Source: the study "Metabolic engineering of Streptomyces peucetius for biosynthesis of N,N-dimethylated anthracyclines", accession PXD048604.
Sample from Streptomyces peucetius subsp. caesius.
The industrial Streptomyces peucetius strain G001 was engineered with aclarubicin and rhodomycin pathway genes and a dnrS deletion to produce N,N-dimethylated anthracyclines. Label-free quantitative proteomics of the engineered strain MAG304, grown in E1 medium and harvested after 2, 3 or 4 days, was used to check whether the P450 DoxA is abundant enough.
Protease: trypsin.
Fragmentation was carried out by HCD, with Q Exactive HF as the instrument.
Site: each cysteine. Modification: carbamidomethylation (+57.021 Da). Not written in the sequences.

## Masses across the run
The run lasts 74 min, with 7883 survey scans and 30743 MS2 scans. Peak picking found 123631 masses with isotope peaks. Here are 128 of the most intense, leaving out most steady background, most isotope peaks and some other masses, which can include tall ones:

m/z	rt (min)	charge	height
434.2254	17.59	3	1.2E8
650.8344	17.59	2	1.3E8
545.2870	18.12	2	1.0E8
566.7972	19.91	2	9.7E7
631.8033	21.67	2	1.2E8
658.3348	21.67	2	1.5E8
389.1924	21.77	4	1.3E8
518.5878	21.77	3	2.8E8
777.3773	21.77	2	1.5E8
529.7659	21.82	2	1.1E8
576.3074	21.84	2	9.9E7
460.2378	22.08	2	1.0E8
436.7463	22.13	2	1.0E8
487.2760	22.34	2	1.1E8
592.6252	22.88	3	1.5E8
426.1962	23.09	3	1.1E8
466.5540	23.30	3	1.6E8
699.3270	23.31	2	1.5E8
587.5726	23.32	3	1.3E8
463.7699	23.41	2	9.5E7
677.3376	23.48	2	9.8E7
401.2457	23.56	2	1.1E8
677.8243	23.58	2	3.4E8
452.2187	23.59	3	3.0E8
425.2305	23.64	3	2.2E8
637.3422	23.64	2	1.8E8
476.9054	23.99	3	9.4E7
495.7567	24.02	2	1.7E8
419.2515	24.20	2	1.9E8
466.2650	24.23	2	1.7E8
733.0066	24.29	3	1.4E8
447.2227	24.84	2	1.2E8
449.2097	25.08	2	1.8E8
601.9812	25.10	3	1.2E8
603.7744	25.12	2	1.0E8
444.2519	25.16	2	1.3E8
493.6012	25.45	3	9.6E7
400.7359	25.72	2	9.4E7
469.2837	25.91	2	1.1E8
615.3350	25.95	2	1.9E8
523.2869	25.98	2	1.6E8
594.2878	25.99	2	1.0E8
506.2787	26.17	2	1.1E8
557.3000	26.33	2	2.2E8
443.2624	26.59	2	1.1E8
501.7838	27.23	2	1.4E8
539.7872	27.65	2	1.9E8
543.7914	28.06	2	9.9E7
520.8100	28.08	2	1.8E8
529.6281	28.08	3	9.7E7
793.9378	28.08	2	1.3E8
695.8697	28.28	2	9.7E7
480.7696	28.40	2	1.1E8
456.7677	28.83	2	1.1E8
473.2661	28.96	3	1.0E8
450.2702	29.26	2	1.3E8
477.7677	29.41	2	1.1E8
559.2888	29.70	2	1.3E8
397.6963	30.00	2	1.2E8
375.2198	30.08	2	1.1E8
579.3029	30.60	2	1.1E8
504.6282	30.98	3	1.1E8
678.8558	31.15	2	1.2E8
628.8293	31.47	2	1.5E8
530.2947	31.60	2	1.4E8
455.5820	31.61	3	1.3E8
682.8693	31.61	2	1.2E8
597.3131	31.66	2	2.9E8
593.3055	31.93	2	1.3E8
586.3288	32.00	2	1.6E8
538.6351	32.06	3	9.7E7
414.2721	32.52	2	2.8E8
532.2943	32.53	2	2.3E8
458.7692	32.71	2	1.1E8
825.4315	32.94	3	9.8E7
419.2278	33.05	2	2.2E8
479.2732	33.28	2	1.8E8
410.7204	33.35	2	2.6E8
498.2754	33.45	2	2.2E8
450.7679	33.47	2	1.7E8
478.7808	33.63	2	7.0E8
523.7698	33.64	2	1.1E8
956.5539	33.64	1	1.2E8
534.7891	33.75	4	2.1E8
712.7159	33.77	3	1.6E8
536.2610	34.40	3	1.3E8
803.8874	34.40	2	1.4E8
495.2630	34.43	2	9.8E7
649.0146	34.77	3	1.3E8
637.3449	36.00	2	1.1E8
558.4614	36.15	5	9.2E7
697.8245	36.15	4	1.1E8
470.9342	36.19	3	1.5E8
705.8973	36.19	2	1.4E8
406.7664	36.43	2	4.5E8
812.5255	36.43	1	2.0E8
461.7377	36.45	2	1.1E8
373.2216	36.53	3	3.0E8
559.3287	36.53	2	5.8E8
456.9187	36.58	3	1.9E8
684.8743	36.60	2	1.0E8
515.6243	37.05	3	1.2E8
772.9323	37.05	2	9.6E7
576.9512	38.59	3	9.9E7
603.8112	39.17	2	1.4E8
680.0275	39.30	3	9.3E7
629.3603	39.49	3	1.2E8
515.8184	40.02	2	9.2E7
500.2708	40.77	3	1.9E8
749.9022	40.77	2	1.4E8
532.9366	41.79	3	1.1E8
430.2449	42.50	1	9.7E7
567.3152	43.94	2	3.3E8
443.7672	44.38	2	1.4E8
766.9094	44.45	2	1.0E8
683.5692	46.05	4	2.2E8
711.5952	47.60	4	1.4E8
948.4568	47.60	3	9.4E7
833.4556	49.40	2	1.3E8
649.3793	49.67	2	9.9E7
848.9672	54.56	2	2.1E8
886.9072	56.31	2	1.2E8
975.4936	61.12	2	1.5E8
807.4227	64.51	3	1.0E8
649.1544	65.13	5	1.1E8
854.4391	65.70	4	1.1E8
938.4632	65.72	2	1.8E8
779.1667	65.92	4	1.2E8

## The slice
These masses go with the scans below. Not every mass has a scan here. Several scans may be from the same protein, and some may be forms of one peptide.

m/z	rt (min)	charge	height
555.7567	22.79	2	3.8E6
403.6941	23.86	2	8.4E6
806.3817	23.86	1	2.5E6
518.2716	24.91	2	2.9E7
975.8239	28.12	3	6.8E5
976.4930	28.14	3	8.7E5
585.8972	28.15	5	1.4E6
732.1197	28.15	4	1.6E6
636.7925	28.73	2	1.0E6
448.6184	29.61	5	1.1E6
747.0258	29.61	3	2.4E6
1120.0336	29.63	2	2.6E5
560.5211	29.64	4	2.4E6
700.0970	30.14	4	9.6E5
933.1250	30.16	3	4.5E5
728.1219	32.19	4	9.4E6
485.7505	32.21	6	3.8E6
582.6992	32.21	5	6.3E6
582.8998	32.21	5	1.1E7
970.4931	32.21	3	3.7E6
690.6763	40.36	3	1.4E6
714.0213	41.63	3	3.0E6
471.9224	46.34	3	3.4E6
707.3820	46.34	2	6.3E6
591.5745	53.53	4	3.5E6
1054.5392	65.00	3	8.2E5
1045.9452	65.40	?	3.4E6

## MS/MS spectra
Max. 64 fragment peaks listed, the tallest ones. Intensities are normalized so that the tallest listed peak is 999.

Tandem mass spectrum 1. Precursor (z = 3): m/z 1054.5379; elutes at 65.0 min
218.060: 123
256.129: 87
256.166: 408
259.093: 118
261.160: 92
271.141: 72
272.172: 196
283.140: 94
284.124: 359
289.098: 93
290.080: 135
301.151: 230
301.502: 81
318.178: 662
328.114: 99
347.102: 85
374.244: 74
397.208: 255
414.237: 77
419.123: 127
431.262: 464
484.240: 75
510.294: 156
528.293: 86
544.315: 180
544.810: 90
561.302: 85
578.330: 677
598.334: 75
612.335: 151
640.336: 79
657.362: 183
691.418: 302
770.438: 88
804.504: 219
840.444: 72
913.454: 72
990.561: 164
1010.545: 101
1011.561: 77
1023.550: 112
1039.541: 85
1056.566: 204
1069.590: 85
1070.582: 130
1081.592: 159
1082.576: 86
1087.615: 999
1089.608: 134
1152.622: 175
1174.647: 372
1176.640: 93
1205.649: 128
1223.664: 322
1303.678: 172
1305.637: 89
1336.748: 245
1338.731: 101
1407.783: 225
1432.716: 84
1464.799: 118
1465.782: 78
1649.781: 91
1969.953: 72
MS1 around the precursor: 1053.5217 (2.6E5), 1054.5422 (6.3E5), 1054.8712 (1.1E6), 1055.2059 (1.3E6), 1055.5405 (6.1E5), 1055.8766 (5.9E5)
Candidate: unidentified

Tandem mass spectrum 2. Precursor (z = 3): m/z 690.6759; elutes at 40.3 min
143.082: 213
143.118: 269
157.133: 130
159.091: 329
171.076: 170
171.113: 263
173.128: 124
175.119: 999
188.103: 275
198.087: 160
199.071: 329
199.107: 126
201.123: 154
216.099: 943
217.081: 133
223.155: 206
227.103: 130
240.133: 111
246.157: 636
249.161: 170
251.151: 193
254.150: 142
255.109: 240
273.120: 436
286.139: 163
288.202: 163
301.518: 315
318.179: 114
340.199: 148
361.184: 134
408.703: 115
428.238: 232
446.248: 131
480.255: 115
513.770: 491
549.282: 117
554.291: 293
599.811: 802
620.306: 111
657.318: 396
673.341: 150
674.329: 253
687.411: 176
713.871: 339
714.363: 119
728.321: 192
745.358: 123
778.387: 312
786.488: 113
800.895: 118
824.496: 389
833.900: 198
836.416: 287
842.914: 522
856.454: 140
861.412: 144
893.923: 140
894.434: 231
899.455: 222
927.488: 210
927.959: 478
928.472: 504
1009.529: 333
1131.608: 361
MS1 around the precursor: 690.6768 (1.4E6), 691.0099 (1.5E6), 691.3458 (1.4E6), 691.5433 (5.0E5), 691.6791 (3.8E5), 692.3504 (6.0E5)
Candidate: NTGIEEIDTAPLAPSDRDR (0.99)
Fragment ions: internal-GI-CO 143.12; internal-GI 171.11; y1+ 175.12; a2+ 188.10; b2-H2O+ 198.09; b2-NH3+ 199.07; b2+ 216.10; internal-DT 217.08; b3-H2O+ 255.11; b3+ 273.12; y7++ 408.70; y3-H2O+ 428.24; y3+ 446.25; y9++ 513.77; y10++ 549.28; y11++ 599.81; y12++ 657.32; y13++ 713.87; y6+ 745.36; y14++ 778.39; y15-H2O++ 833.90; y15++ 842.91; y16++ 899.46; y17++ 927.96

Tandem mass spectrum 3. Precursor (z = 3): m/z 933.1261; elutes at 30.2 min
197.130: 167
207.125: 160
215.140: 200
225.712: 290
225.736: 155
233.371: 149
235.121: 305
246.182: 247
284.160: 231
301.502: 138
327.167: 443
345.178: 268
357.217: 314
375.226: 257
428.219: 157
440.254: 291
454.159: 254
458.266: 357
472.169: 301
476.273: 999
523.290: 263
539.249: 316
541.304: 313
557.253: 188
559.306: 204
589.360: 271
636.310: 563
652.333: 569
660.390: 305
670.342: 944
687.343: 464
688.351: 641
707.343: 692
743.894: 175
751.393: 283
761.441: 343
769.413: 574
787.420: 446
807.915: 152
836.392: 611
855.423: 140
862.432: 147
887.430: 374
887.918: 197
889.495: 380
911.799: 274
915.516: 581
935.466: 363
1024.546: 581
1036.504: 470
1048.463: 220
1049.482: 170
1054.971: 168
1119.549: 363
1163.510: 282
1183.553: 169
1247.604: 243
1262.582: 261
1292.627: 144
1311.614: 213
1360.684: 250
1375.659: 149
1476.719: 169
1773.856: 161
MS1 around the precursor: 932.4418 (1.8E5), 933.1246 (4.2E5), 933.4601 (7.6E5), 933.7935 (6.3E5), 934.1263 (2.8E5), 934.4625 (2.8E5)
Candidate: ITSAGLKESHPHDIQM[Oxidation]TVEAPNYSR (0.90)
From: Inosine-5'-monophosphate dehydrogenase (guaB, A0ABY6IA49)
Fragment ions: b2-H2O+ 197.13; b2+ 215.14; b3-H2O+ 284.16; y6-H2O++ 345.18; internal-LKES 458.27; y4+ 539.25; y5+ 636.31; b13++ 687.34; y6+ 707.34; b14++ 743.89; b15++ 807.92; y7+ 836.39; y15-CH4SO++ 855.42; y15++ 887.43; prec-CH4SO+++ 911.80; y8+ 935.47; b10+ 1024.55; y9+ 1036.50; y18-H2O++ 1054.97; y10-CH4SO+ 1119.55; y10+ 1183.55; y11-CH4SO+ 1247.60; y11+ 1311.61; y12-CH4SO+ 1360.68; y15+ 1773.86

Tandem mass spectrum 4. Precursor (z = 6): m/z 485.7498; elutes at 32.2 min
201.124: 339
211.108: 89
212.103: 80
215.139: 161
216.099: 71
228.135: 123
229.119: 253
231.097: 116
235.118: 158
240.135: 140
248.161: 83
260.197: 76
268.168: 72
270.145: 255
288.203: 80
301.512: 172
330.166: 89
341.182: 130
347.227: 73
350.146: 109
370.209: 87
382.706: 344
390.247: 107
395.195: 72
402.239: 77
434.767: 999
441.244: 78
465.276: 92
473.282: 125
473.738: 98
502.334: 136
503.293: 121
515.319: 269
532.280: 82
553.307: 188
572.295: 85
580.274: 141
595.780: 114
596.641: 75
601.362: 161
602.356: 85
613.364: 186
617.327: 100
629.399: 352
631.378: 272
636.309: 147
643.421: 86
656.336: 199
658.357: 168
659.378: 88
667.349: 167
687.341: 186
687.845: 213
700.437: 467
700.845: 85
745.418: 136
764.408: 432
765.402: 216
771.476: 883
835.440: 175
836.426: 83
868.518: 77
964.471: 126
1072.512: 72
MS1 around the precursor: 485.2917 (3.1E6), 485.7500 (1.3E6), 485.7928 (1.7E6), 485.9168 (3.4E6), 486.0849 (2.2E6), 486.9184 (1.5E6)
Candidate: ITSAGLKESHPHDIQMTVEAPNYSRK (0.90)
From: Inosine-5'-monophosphate dehydrogenase (guaB, A0ABY6IA49)
Fragment ions: b2+ 215.14; y6++ 382.71; y3+ 390.25; y8-H2O++ 473.74; y9++ 532.28; y4+ 553.31; y5+ 667.35; b13++ 687.34; b13++ isotope 687.85; y6+ 764.41; y7+ 835.44; y8+ 964.47

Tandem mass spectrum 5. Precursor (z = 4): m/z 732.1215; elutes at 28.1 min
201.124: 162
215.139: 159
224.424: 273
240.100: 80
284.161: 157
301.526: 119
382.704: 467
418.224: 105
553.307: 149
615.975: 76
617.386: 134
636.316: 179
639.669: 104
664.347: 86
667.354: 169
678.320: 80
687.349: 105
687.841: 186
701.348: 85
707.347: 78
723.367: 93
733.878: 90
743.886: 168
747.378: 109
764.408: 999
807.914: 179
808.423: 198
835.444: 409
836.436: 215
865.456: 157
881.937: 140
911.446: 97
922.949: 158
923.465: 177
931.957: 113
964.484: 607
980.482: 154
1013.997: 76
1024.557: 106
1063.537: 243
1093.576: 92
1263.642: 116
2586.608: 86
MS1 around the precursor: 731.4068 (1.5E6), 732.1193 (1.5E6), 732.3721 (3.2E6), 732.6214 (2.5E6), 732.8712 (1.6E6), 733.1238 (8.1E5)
Relative to scan 4, the neutral mass is about 16.00 Da heavier. Shared peaks include that scan's b2+, b13++, y4+, y5+, y6+, y6++, y7+ and y8+.
Candidate: ITSAGLKESHPHDIQM[Oxidation]TVEAPNYSRK (0.90)
From: Inosine-5'-monophosphate dehydrogenase (guaB, A0ABY6IA49)
Fragment ions: internal-TV 201.12; b2+ 215.14; b3-H2O+ 284.16; y6++ 382.70; y7++ 418.22; y4+ 553.31; y5+ 667.35; b13++ 687.35; b14++ 743.89; y6-NH3+ 747.38; y6+ 764.41; b15++ 807.91; y7+ 835.44; b17-H2O++ 922.95; b17++ 931.96; y8+ 964.48; b10+ 1024.56; y9+ 1063.54

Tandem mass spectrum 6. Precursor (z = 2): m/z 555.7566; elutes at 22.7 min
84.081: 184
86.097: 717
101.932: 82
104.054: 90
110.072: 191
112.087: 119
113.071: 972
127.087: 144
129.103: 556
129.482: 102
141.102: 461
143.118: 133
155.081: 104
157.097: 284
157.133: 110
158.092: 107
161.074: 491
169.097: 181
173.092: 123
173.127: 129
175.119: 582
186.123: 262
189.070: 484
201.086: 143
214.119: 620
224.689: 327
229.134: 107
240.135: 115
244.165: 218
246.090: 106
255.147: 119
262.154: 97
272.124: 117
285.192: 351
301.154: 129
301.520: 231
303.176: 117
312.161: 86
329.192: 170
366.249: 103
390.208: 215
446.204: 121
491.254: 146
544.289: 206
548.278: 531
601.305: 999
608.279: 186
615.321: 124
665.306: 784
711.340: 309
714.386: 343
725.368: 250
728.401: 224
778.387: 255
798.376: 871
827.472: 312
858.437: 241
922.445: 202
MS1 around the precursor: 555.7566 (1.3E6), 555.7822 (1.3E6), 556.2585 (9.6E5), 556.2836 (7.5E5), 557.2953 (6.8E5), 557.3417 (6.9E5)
Candidate: GMGSLGAM[Oxidation]QSR (0.99)
From: Inosine-5'-monophosphate dehydrogenase (guaB, A0ABY6IA49)
Fragment ions: immonium L/I 86.10; immonium M 104.05; immonium R-NH3 112.09; y1-NH3+ 158.09; a2+ 161.07; y1+ 175.12; b2+ 189.07; b3+ 246.09; y2+ 262.15; y3+ 390.21; b5+ 446.20; y6-CH4SO+ 601.31; y5+ 608.28; y6+ 665.31; y7-CH4SO+ 714.39; y7+ 778.39; y9+ 922.45
Probable second peptide in the scan: VGGVSYGTGTGR (2+), giving b2+ 157.10; b3+ 214.12; y5+ 491.25; y6+ 548.28; y7+ 711.34; y8+ 798.38

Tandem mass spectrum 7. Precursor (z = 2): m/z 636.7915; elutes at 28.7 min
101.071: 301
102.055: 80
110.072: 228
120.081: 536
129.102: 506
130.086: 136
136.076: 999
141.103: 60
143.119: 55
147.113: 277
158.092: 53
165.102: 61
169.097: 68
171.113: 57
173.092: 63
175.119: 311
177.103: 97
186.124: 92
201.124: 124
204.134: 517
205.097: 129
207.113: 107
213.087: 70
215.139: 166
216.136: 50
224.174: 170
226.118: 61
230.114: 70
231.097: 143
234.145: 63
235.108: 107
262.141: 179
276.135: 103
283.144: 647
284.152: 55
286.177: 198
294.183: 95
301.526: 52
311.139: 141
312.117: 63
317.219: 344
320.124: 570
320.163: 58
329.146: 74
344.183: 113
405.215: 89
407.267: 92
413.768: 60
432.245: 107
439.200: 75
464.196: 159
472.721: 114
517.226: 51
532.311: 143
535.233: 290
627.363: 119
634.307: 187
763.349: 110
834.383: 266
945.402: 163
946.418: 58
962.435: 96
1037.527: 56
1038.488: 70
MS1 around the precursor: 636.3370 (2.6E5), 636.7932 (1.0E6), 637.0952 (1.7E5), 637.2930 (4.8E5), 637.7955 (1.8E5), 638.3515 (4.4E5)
Candidate: YFQAEVASDDK (0.99)
From: Inosine-5'-monophosphate dehydrogenase (guaB, A0ABY6IA49)
Fragment ions: immonium Q 101.07; immonium E 102.06; immonium F 120.08; y1-H2O+ 129.10; y1-NH3+ 130.09; immonium Y 136.08; internal-VA-CO 143.12; y1+ 147.11; internal-VA 171.11; y2+ 262.14; internal-FQ 276.14; a2+ 283.14; b2+ 311.14; internal-QAE 329.15; b3+ 439.20; y4+ 464.20; y9-H2O++ 472.72; y5-H2O+ 517.23; y5+ 535.23; y6+ 634.31; y7+ 763.35; y8+ 834.38; y9-NH3+ 945.40; y9+ 962.44

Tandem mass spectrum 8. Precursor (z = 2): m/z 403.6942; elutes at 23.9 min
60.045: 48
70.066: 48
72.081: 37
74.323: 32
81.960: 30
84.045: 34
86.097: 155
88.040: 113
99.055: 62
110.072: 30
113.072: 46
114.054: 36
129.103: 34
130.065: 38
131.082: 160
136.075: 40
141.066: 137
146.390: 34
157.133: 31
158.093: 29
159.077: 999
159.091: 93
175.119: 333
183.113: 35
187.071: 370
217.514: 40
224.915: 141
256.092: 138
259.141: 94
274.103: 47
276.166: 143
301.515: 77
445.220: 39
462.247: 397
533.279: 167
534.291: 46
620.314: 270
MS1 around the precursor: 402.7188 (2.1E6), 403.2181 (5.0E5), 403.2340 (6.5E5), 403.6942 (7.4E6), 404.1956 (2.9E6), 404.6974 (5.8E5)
Candidate: DASAWTR (0.99)
Fragment ions: immonium S 60.05; a1+ 88.04; y1-NH3+ 158.09; a2+ 159.08; immonium W 159.09; y1+ 175.12; b2+ 187.07; b3-H2O+ 256.09; y2-NH3+ 259.14; b3+ 274.10; y2+ 276.17; y3-NH3+ 445.22; y3+ 462.25; y4+ 533.28; y5+ 620.31

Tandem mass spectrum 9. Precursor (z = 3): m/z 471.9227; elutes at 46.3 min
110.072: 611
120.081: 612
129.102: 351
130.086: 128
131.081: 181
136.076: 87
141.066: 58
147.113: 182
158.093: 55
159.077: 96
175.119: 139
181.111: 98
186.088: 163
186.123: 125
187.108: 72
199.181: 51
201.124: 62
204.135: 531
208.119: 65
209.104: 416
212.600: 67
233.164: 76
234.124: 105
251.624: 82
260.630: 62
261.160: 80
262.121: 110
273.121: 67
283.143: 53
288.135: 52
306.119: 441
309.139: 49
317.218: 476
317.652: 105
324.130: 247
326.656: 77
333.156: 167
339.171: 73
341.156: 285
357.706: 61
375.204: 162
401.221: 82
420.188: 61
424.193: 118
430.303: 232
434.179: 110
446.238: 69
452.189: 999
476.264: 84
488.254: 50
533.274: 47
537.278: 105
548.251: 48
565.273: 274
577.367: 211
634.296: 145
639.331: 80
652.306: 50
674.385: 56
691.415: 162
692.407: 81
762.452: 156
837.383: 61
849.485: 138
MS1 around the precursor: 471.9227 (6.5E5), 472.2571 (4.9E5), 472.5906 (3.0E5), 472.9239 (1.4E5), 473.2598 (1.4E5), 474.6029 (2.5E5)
Candidate: HADQLSANFLLGK (0.99)
Fragment ions: immonium H 110.07; immonium F 120.08; y1-H2O+ 129.10; y1-NH3+ 130.09; internal-SA-CO 131.08; internal-SA-H2O 141.07; y1+ 147.11; internal-AN-CO 158.09; internal-SA 159.08; a2+ 181.11; internal-AN 186.09; y2-H2O+ 186.12; y2-NH3+ 187.11; internal-LS 201.12; y2+ 204.14; b2+ 209.10; internal-FL-CO 233.16; internal-NF-CO 234.12; internal-FL 261.16; internal-NF 262.12; internal-SAN 273.12; b5++ 283.14; b3-H2O+ 306.12; y3+ 317.22; b6-H2O++ 317.65; b3+ 324.13; b6++ 326.66; internal-ANF 333.16; internal-NFL 375.20; internal-SANF 420.19; a4+ 424.19; y4+ 430.30; b4-H2O+ 434.18; internal-ANFL 446.24; b4+ 452.19; a5+ 537.28; b5-NH3+ 548.25; b5+ 565.27; y5+ 577.37; b6-H2O+ 634.30; b6+ 652.31; y6-NH3+ 674.39; y6+ 691.42; y7+ 762.45; b8+ 837.38; y8+ 849.49

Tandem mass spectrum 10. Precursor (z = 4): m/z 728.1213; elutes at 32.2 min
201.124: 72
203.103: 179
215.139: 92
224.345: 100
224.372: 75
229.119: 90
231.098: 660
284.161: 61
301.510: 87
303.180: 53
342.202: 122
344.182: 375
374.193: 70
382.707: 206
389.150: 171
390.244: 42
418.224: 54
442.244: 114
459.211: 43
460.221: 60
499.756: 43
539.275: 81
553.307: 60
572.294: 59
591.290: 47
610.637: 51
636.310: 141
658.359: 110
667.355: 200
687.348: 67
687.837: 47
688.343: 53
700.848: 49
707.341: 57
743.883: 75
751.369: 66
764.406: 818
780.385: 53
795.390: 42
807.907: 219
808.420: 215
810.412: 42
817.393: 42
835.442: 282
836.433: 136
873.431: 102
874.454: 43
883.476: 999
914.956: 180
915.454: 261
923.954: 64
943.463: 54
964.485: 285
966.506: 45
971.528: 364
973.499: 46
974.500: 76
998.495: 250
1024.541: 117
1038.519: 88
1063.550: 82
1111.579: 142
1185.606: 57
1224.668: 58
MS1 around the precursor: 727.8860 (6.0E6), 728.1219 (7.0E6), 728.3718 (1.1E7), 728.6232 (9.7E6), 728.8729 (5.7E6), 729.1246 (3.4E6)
Same neutral mass as scan 4, in a different charge state and at about the same time. Shared peaks include scan 4's b13++, y3+, y4+, y5+, y6+, y6++, y7+ and y8+.
Candidate: ITSAGLKESHPHDIQMTVEAPNYSRK (0.99)
From: Inosine-5'-monophosphate dehydrogenase (guaB, A0ABY6IA49)
Fragment ions: b2+ 215.14; b3-H2O+ 284.16; y6-NH3++ 374.19; y6++ 382.71; y3+ 390.24; y7++ 418.22; internal-SHPH 459.21; internal-QMTV 460.22; y4+ 553.31; internal-PHDIQ 591.29; y5+ 667.36; b13++ 687.35; b14++ 743.88; y6+ 764.41; b15++ 807.91; y14-H2O++ 817.39; y7+ 835.44; b16++ 873.43; b17-H2O++ 914.96; b17-NH3++ 915.45; b17++ 923.95; y16++ 943.46; y8+ 964.49; b18++ 973.50; b10+ 1024.54; y9+ 1063.55

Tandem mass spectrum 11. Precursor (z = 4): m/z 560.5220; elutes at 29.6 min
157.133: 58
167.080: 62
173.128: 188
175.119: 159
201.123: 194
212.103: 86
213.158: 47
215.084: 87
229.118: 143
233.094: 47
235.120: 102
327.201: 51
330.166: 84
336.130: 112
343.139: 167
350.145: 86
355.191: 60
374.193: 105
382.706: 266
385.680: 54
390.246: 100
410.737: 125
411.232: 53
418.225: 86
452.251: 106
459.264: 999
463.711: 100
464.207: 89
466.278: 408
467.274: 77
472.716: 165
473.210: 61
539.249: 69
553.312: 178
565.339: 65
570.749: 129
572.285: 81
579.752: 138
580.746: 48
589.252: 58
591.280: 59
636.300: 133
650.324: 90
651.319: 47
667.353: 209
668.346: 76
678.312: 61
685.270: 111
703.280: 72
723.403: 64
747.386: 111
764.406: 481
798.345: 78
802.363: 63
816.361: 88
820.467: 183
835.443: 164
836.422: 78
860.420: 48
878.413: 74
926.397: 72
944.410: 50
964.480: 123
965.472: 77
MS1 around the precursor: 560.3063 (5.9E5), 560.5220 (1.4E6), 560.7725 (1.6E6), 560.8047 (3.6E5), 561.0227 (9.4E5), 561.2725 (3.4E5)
Relative to scan 4, the neutral mass is about 670.40 Da lighter. Recurring here: scan 4's y3+, y4+, y5+, y6+, y6++, y7+ and y8+.
Candidate: ESHPHDIQMTVEAPNYSRK (0.99)
From: Inosine-5'-monophosphate dehydrogenase (guaB, A0ABY6IA49)
Fragment ions: internal-TV-CO 173.13; internal-TV 201.12; internal-PN 212.10; internal-MT-H2O 215.08; internal-DI 229.12; internal-MT 233.09; internal-HP 235.12; internal-TVE 330.17; b3-H2O+ 336.13; b6-H2O++ 343.14; internal-PHD 350.15; y9+++ 355.19; y6-NH3++ 374.19; y6++ 382.71; y3+ 390.25; y7++ 418.23; b8-H2O++ 463.71; b8++ 472.72; y4+ 553.31; b10-H2O++ 579.75; y5-NH3+ 650.32; y5+ 667.35; b6-H2O+ 685.27; b6+ 703.28; y6-NH3+ 747.39; y6+ 764.41; b7+ 816.36; y7+ 835.44; y8+ 964.48

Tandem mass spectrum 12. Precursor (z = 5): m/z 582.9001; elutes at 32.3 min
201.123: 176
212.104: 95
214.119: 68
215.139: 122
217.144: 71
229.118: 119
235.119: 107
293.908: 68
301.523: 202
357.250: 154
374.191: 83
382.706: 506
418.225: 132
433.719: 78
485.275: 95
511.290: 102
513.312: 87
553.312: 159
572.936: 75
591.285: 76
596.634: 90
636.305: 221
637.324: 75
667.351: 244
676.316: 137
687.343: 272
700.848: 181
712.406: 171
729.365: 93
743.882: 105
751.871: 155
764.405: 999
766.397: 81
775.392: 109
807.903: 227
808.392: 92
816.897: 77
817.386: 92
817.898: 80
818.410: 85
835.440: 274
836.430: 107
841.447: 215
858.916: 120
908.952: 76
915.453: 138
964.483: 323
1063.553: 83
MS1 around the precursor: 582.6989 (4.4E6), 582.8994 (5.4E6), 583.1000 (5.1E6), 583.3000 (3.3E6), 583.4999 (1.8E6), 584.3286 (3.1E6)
Candidate: ITSAGLKESHPHDIQMTVEAPNYSRK via the M+1 peak (0.90)
From: Inosine-5'-monophosphate dehydrogenase (guaB, A0ABY6IA49)
Fragment ions: internal-TV 201.12; internal-PN 212.10; b2+ 215.14; internal-DI 229.12; internal-HP 235.12; y6-NH3++ 374.19; y6++ 382.71; y7++ 418.23; y4+ 553.31; internal-PHDIQ 591.29; y5+ 667.35; b13++ 687.34; b14++ 743.88; y6+ 764.41; b15++ 807.90; y14-NH3++ 817.90; y7-NH3+ 818.41; y7+ 835.44; b17-NH3++ 915.45; y8+ 964.48; y9+ 1063.55

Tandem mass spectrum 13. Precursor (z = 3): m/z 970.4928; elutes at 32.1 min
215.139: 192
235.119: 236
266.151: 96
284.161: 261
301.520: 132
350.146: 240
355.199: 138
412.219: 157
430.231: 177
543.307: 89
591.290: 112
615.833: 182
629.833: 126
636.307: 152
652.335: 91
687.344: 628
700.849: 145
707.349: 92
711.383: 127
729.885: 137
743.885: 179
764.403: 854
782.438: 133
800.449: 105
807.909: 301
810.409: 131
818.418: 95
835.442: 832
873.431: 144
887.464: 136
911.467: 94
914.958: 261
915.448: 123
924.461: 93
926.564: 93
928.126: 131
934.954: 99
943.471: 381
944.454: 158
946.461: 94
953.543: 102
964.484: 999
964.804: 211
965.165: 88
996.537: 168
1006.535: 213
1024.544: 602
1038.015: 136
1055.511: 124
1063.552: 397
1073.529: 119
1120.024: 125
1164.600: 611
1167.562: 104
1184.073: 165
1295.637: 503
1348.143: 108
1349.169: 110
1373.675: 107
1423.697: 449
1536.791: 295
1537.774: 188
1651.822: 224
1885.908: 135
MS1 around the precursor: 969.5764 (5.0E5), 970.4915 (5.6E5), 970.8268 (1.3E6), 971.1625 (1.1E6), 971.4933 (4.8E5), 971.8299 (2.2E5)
The same neutral mass as scan 10, in a different charge state and at about the same time. The peaks in common include scan 10's b14++, b15++, b16++, y6+, y7+, y8+, y9+ and y16++.
Candidate: ITSAGLKESHPHDIQMTVEAPNYSRK (0.99)
From: Inosine-5'-monophosphate dehydrogenase (guaB, A0ABY6IA49)
Fragment ions: b2+ 215.14; internal-HP 235.12; b3-H2O+ 284.16; internal-PHD 350.15; b4-H2O+ 355.20; b5-H2O+ 412.22; b5+ 430.23; b6+ 543.31; internal-PHDIQ 591.29; b12++ 629.83; b13++ 687.34; b14++ 743.89; y6+ 764.40; b8-H2O+ 782.44; b8+ 800.45; b15++ 807.91; y7-NH3+ 818.42; y7+ 835.44; b16++ 873.43; b17-H2O++ 914.96; b17-NH3++ 915.45; y16-NH3++ 934.95; y16++ 943.47; y8-H2O+ 946.46; y8+ 964.48; prec-NH3+++ 964.80; b10-H2O+ 1006.54; b10+ 1024.54; b19++ 1038.02; y18++ 1055.51; y9+ 1063.55; b20++ 1073.53; y19++ 1120.02; y10+ 1164.60; y20++ 1184.07; y11+ 1295.64; y24++ 1348.14; b13+ 1373.68; y12+ 1423.70; y13+ 1536.79; y14+ 1651.82; y16+ 1885.91

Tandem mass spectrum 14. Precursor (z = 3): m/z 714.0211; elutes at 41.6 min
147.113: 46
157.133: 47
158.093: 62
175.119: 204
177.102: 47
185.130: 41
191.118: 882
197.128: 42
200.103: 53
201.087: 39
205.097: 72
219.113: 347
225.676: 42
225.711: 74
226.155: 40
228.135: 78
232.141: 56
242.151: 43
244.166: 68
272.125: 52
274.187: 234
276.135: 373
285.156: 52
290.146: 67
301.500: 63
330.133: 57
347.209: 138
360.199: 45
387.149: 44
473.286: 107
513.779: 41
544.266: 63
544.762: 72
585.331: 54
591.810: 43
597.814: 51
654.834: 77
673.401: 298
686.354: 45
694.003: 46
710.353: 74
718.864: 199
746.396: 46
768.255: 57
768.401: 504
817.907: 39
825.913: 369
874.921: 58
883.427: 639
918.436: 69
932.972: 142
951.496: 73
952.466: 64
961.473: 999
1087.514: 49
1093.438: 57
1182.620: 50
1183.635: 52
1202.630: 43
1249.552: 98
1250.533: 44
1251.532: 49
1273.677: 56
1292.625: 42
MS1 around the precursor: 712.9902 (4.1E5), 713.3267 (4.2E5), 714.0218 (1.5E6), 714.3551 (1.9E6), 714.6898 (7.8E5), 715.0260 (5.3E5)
Candidate: AFGVDDVQNSRYDTVIQGR (0.99)
Fragment ions: y1-NH3+ 158.09; y1+ 175.12; internal-FG-CO 177.10; a2+ 191.12; internal-FG 205.10; b2+ 219.11; internal-VQ 228.14; y2+ 232.14; internal-IQ 242.15; internal-GVD 272.13; b3+ 276.14; y3+ 360.20; internal-GVDD 387.15; y4+ 473.29; y10++ 597.81; y11++ 654.83; y6+ 673.40; y12-NH3++ 710.35; y12++ 718.86; y13++ 768.40; y14++ 825.91; y15-NH3++ 874.92; y15++ 883.43; y16++ 932.97; y8+ 951.50; y17-H2O++ 952.47; y17++ 961.47

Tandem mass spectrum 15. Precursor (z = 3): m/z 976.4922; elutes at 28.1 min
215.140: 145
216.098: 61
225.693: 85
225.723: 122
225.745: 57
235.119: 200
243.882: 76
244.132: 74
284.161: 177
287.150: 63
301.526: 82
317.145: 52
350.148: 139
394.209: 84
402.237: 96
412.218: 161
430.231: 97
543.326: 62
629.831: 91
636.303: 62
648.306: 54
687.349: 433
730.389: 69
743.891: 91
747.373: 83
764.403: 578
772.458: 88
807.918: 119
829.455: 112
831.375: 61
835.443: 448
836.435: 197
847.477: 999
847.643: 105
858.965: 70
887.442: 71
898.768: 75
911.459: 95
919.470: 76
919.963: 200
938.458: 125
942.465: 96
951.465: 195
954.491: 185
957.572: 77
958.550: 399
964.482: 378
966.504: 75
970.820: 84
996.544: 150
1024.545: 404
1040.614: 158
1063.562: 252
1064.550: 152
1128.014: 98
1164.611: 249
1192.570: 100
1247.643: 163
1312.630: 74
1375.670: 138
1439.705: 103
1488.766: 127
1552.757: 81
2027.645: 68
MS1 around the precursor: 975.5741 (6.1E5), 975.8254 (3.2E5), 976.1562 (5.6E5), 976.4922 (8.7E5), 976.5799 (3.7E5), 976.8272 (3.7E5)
Candidate: ITSAGLKESHPHDIQM[Oxidation]TVEAPNYSRK via the M+2 peak (0.99)
From: Inosine-5'-monophosphate dehydrogenase (guaB, A0ABY6IA49)
Fragment ions: b2+ 215.14; internal-SAG 216.10; internal-HP 235.12; b3-H2O+ 284.16; internal-TSAG 317.15; internal-PHD 350.15; a5+ 402.24; b5-H2O+ 412.22; b5+ 430.23; b12++ 629.83; b13++ 687.35; b14++ 743.89; y6-NH3+ 747.37; y6+ 764.40; b15++ 807.92; y7+ 835.44; y16-CH4SO++ 919.47; y16-CH4SO++ isotope 919.96; y16-H2O++ 942.47; y16++ 951.47; prec-CH4SO+++ 954.49; y8+ 964.48; a10+ 996.54; b10+ 1024.55; y9+ 1063.56; y19++ 1128.01; y10+ 1164.61; y11-CH4SO+ 1247.64; y23++ 1312.63; y12+ 1439.71; y13+ 1552.76

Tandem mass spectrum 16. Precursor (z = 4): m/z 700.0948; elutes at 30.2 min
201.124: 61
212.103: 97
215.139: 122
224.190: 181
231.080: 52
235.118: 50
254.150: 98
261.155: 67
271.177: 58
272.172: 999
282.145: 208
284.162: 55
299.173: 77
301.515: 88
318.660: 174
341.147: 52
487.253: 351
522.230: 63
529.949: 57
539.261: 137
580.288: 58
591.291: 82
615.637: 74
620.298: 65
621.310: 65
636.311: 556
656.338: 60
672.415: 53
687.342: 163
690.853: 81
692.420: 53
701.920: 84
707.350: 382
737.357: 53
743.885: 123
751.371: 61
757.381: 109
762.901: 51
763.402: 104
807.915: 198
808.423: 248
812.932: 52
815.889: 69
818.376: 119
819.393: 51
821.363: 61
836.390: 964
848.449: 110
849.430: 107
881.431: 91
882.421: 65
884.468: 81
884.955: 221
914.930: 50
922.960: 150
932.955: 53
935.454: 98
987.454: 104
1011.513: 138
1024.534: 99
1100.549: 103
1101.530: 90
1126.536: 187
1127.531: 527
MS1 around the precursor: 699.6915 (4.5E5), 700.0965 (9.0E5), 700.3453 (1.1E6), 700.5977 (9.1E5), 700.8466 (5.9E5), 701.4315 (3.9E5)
The same neutral mass as scan 3, at another charge and at about the same time. Shared peaks include scan 3's b13++, b14++, b15++, y4+, y5+, y6+, y7+ and y8+.
Candidate: ITSAGLKESHPHDIQM[Oxidation]TVEAPNYSR (0.90)
From: Inosine-5'-monophosphate dehydrogenase (guaB, A0ABY6IA49)
Fragment ions: b2+ 215.14; b3-H2O+ 284.16; y5++ 318.66; y4-NH3+ 522.23; y4+ 539.26; internal-PHDIQ 591.29; b12-NH3++ 621.31; y5+ 636.31; b13++ 687.34; y6+ 707.35; b14++ 743.89; b15++ 807.92; b15++ isotope 808.42; y7-H2O+ 818.38; y7+ 836.39; b16++ 881.43; b17-H2O++ 922.96; y8+ 935.45; b10+ 1024.53

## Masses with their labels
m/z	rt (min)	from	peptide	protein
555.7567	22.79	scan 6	GMGSLGAM[Oxidation]QSR	guaB
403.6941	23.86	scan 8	DASAWTR	-
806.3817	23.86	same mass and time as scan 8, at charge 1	DASAWTR	-
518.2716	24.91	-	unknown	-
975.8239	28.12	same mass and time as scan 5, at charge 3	ITSAGLKESHPHDIQM[Oxidation]TVEAPNYSRK	guaB
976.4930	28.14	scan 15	ITSAGLKESHPHDIQM[Oxidation]TVEAPNYSRK via the M+2 peak	guaB
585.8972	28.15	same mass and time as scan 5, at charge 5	ITSAGLKESHPHDIQM[Oxidation]TVEAPNYSRK	guaB
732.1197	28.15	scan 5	ITSAGLKESHPHDIQM[Oxidation]TVEAPNYSRK	guaB
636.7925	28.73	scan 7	YFQAEVASDDK	guaB
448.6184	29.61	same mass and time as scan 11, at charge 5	ESHPHDIQMTVEAPNYSRK	guaB
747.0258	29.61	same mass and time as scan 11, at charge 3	ESHPHDIQMTVEAPNYSRK	guaB
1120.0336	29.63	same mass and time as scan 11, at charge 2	ESHPHDIQMTVEAPNYSRK	guaB
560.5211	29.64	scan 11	ESHPHDIQMTVEAPNYSRK	guaB
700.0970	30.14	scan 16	ITSAGLKESHPHDIQM[Oxidation]TVEAPNYSR	guaB
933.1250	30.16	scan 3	ITSAGLKESHPHDIQM[Oxidation]TVEAPNYSR	guaB
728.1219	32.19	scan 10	ITSAGLKESHPHDIQMTVEAPNYSRK	guaB
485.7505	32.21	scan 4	ITSAGLKESHPHDIQMTVEAPNYSRK	guaB
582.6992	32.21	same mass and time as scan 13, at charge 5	ITSAGLKESHPHDIQMTVEAPNYSRK	guaB
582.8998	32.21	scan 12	ITSAGLKESHPHDIQMTVEAPNYSRK via the M+1 peak	guaB
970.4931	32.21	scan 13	ITSAGLKESHPHDIQMTVEAPNYSRK	guaB
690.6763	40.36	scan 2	NTGIEEIDTAPLAPSDRDR	-
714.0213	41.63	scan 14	AFGVDDVQNSRYDTVIQGR	-
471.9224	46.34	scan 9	HADQLSANFLLGK	-
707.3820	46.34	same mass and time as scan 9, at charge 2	HADQLSANFLLGK	-
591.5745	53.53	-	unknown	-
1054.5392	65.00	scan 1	unknown	-
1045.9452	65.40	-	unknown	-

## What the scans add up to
- Scans 3, 4, 5, 6, 7, 10, 11, 12, 13, 15 and 16: 5 peptides of Inosine-5'-monophosphate dehydrogenase (guaB, A0ABY6IA49). These scans cover residues 392-402, 413-423 and 474-499 of its 499 residues.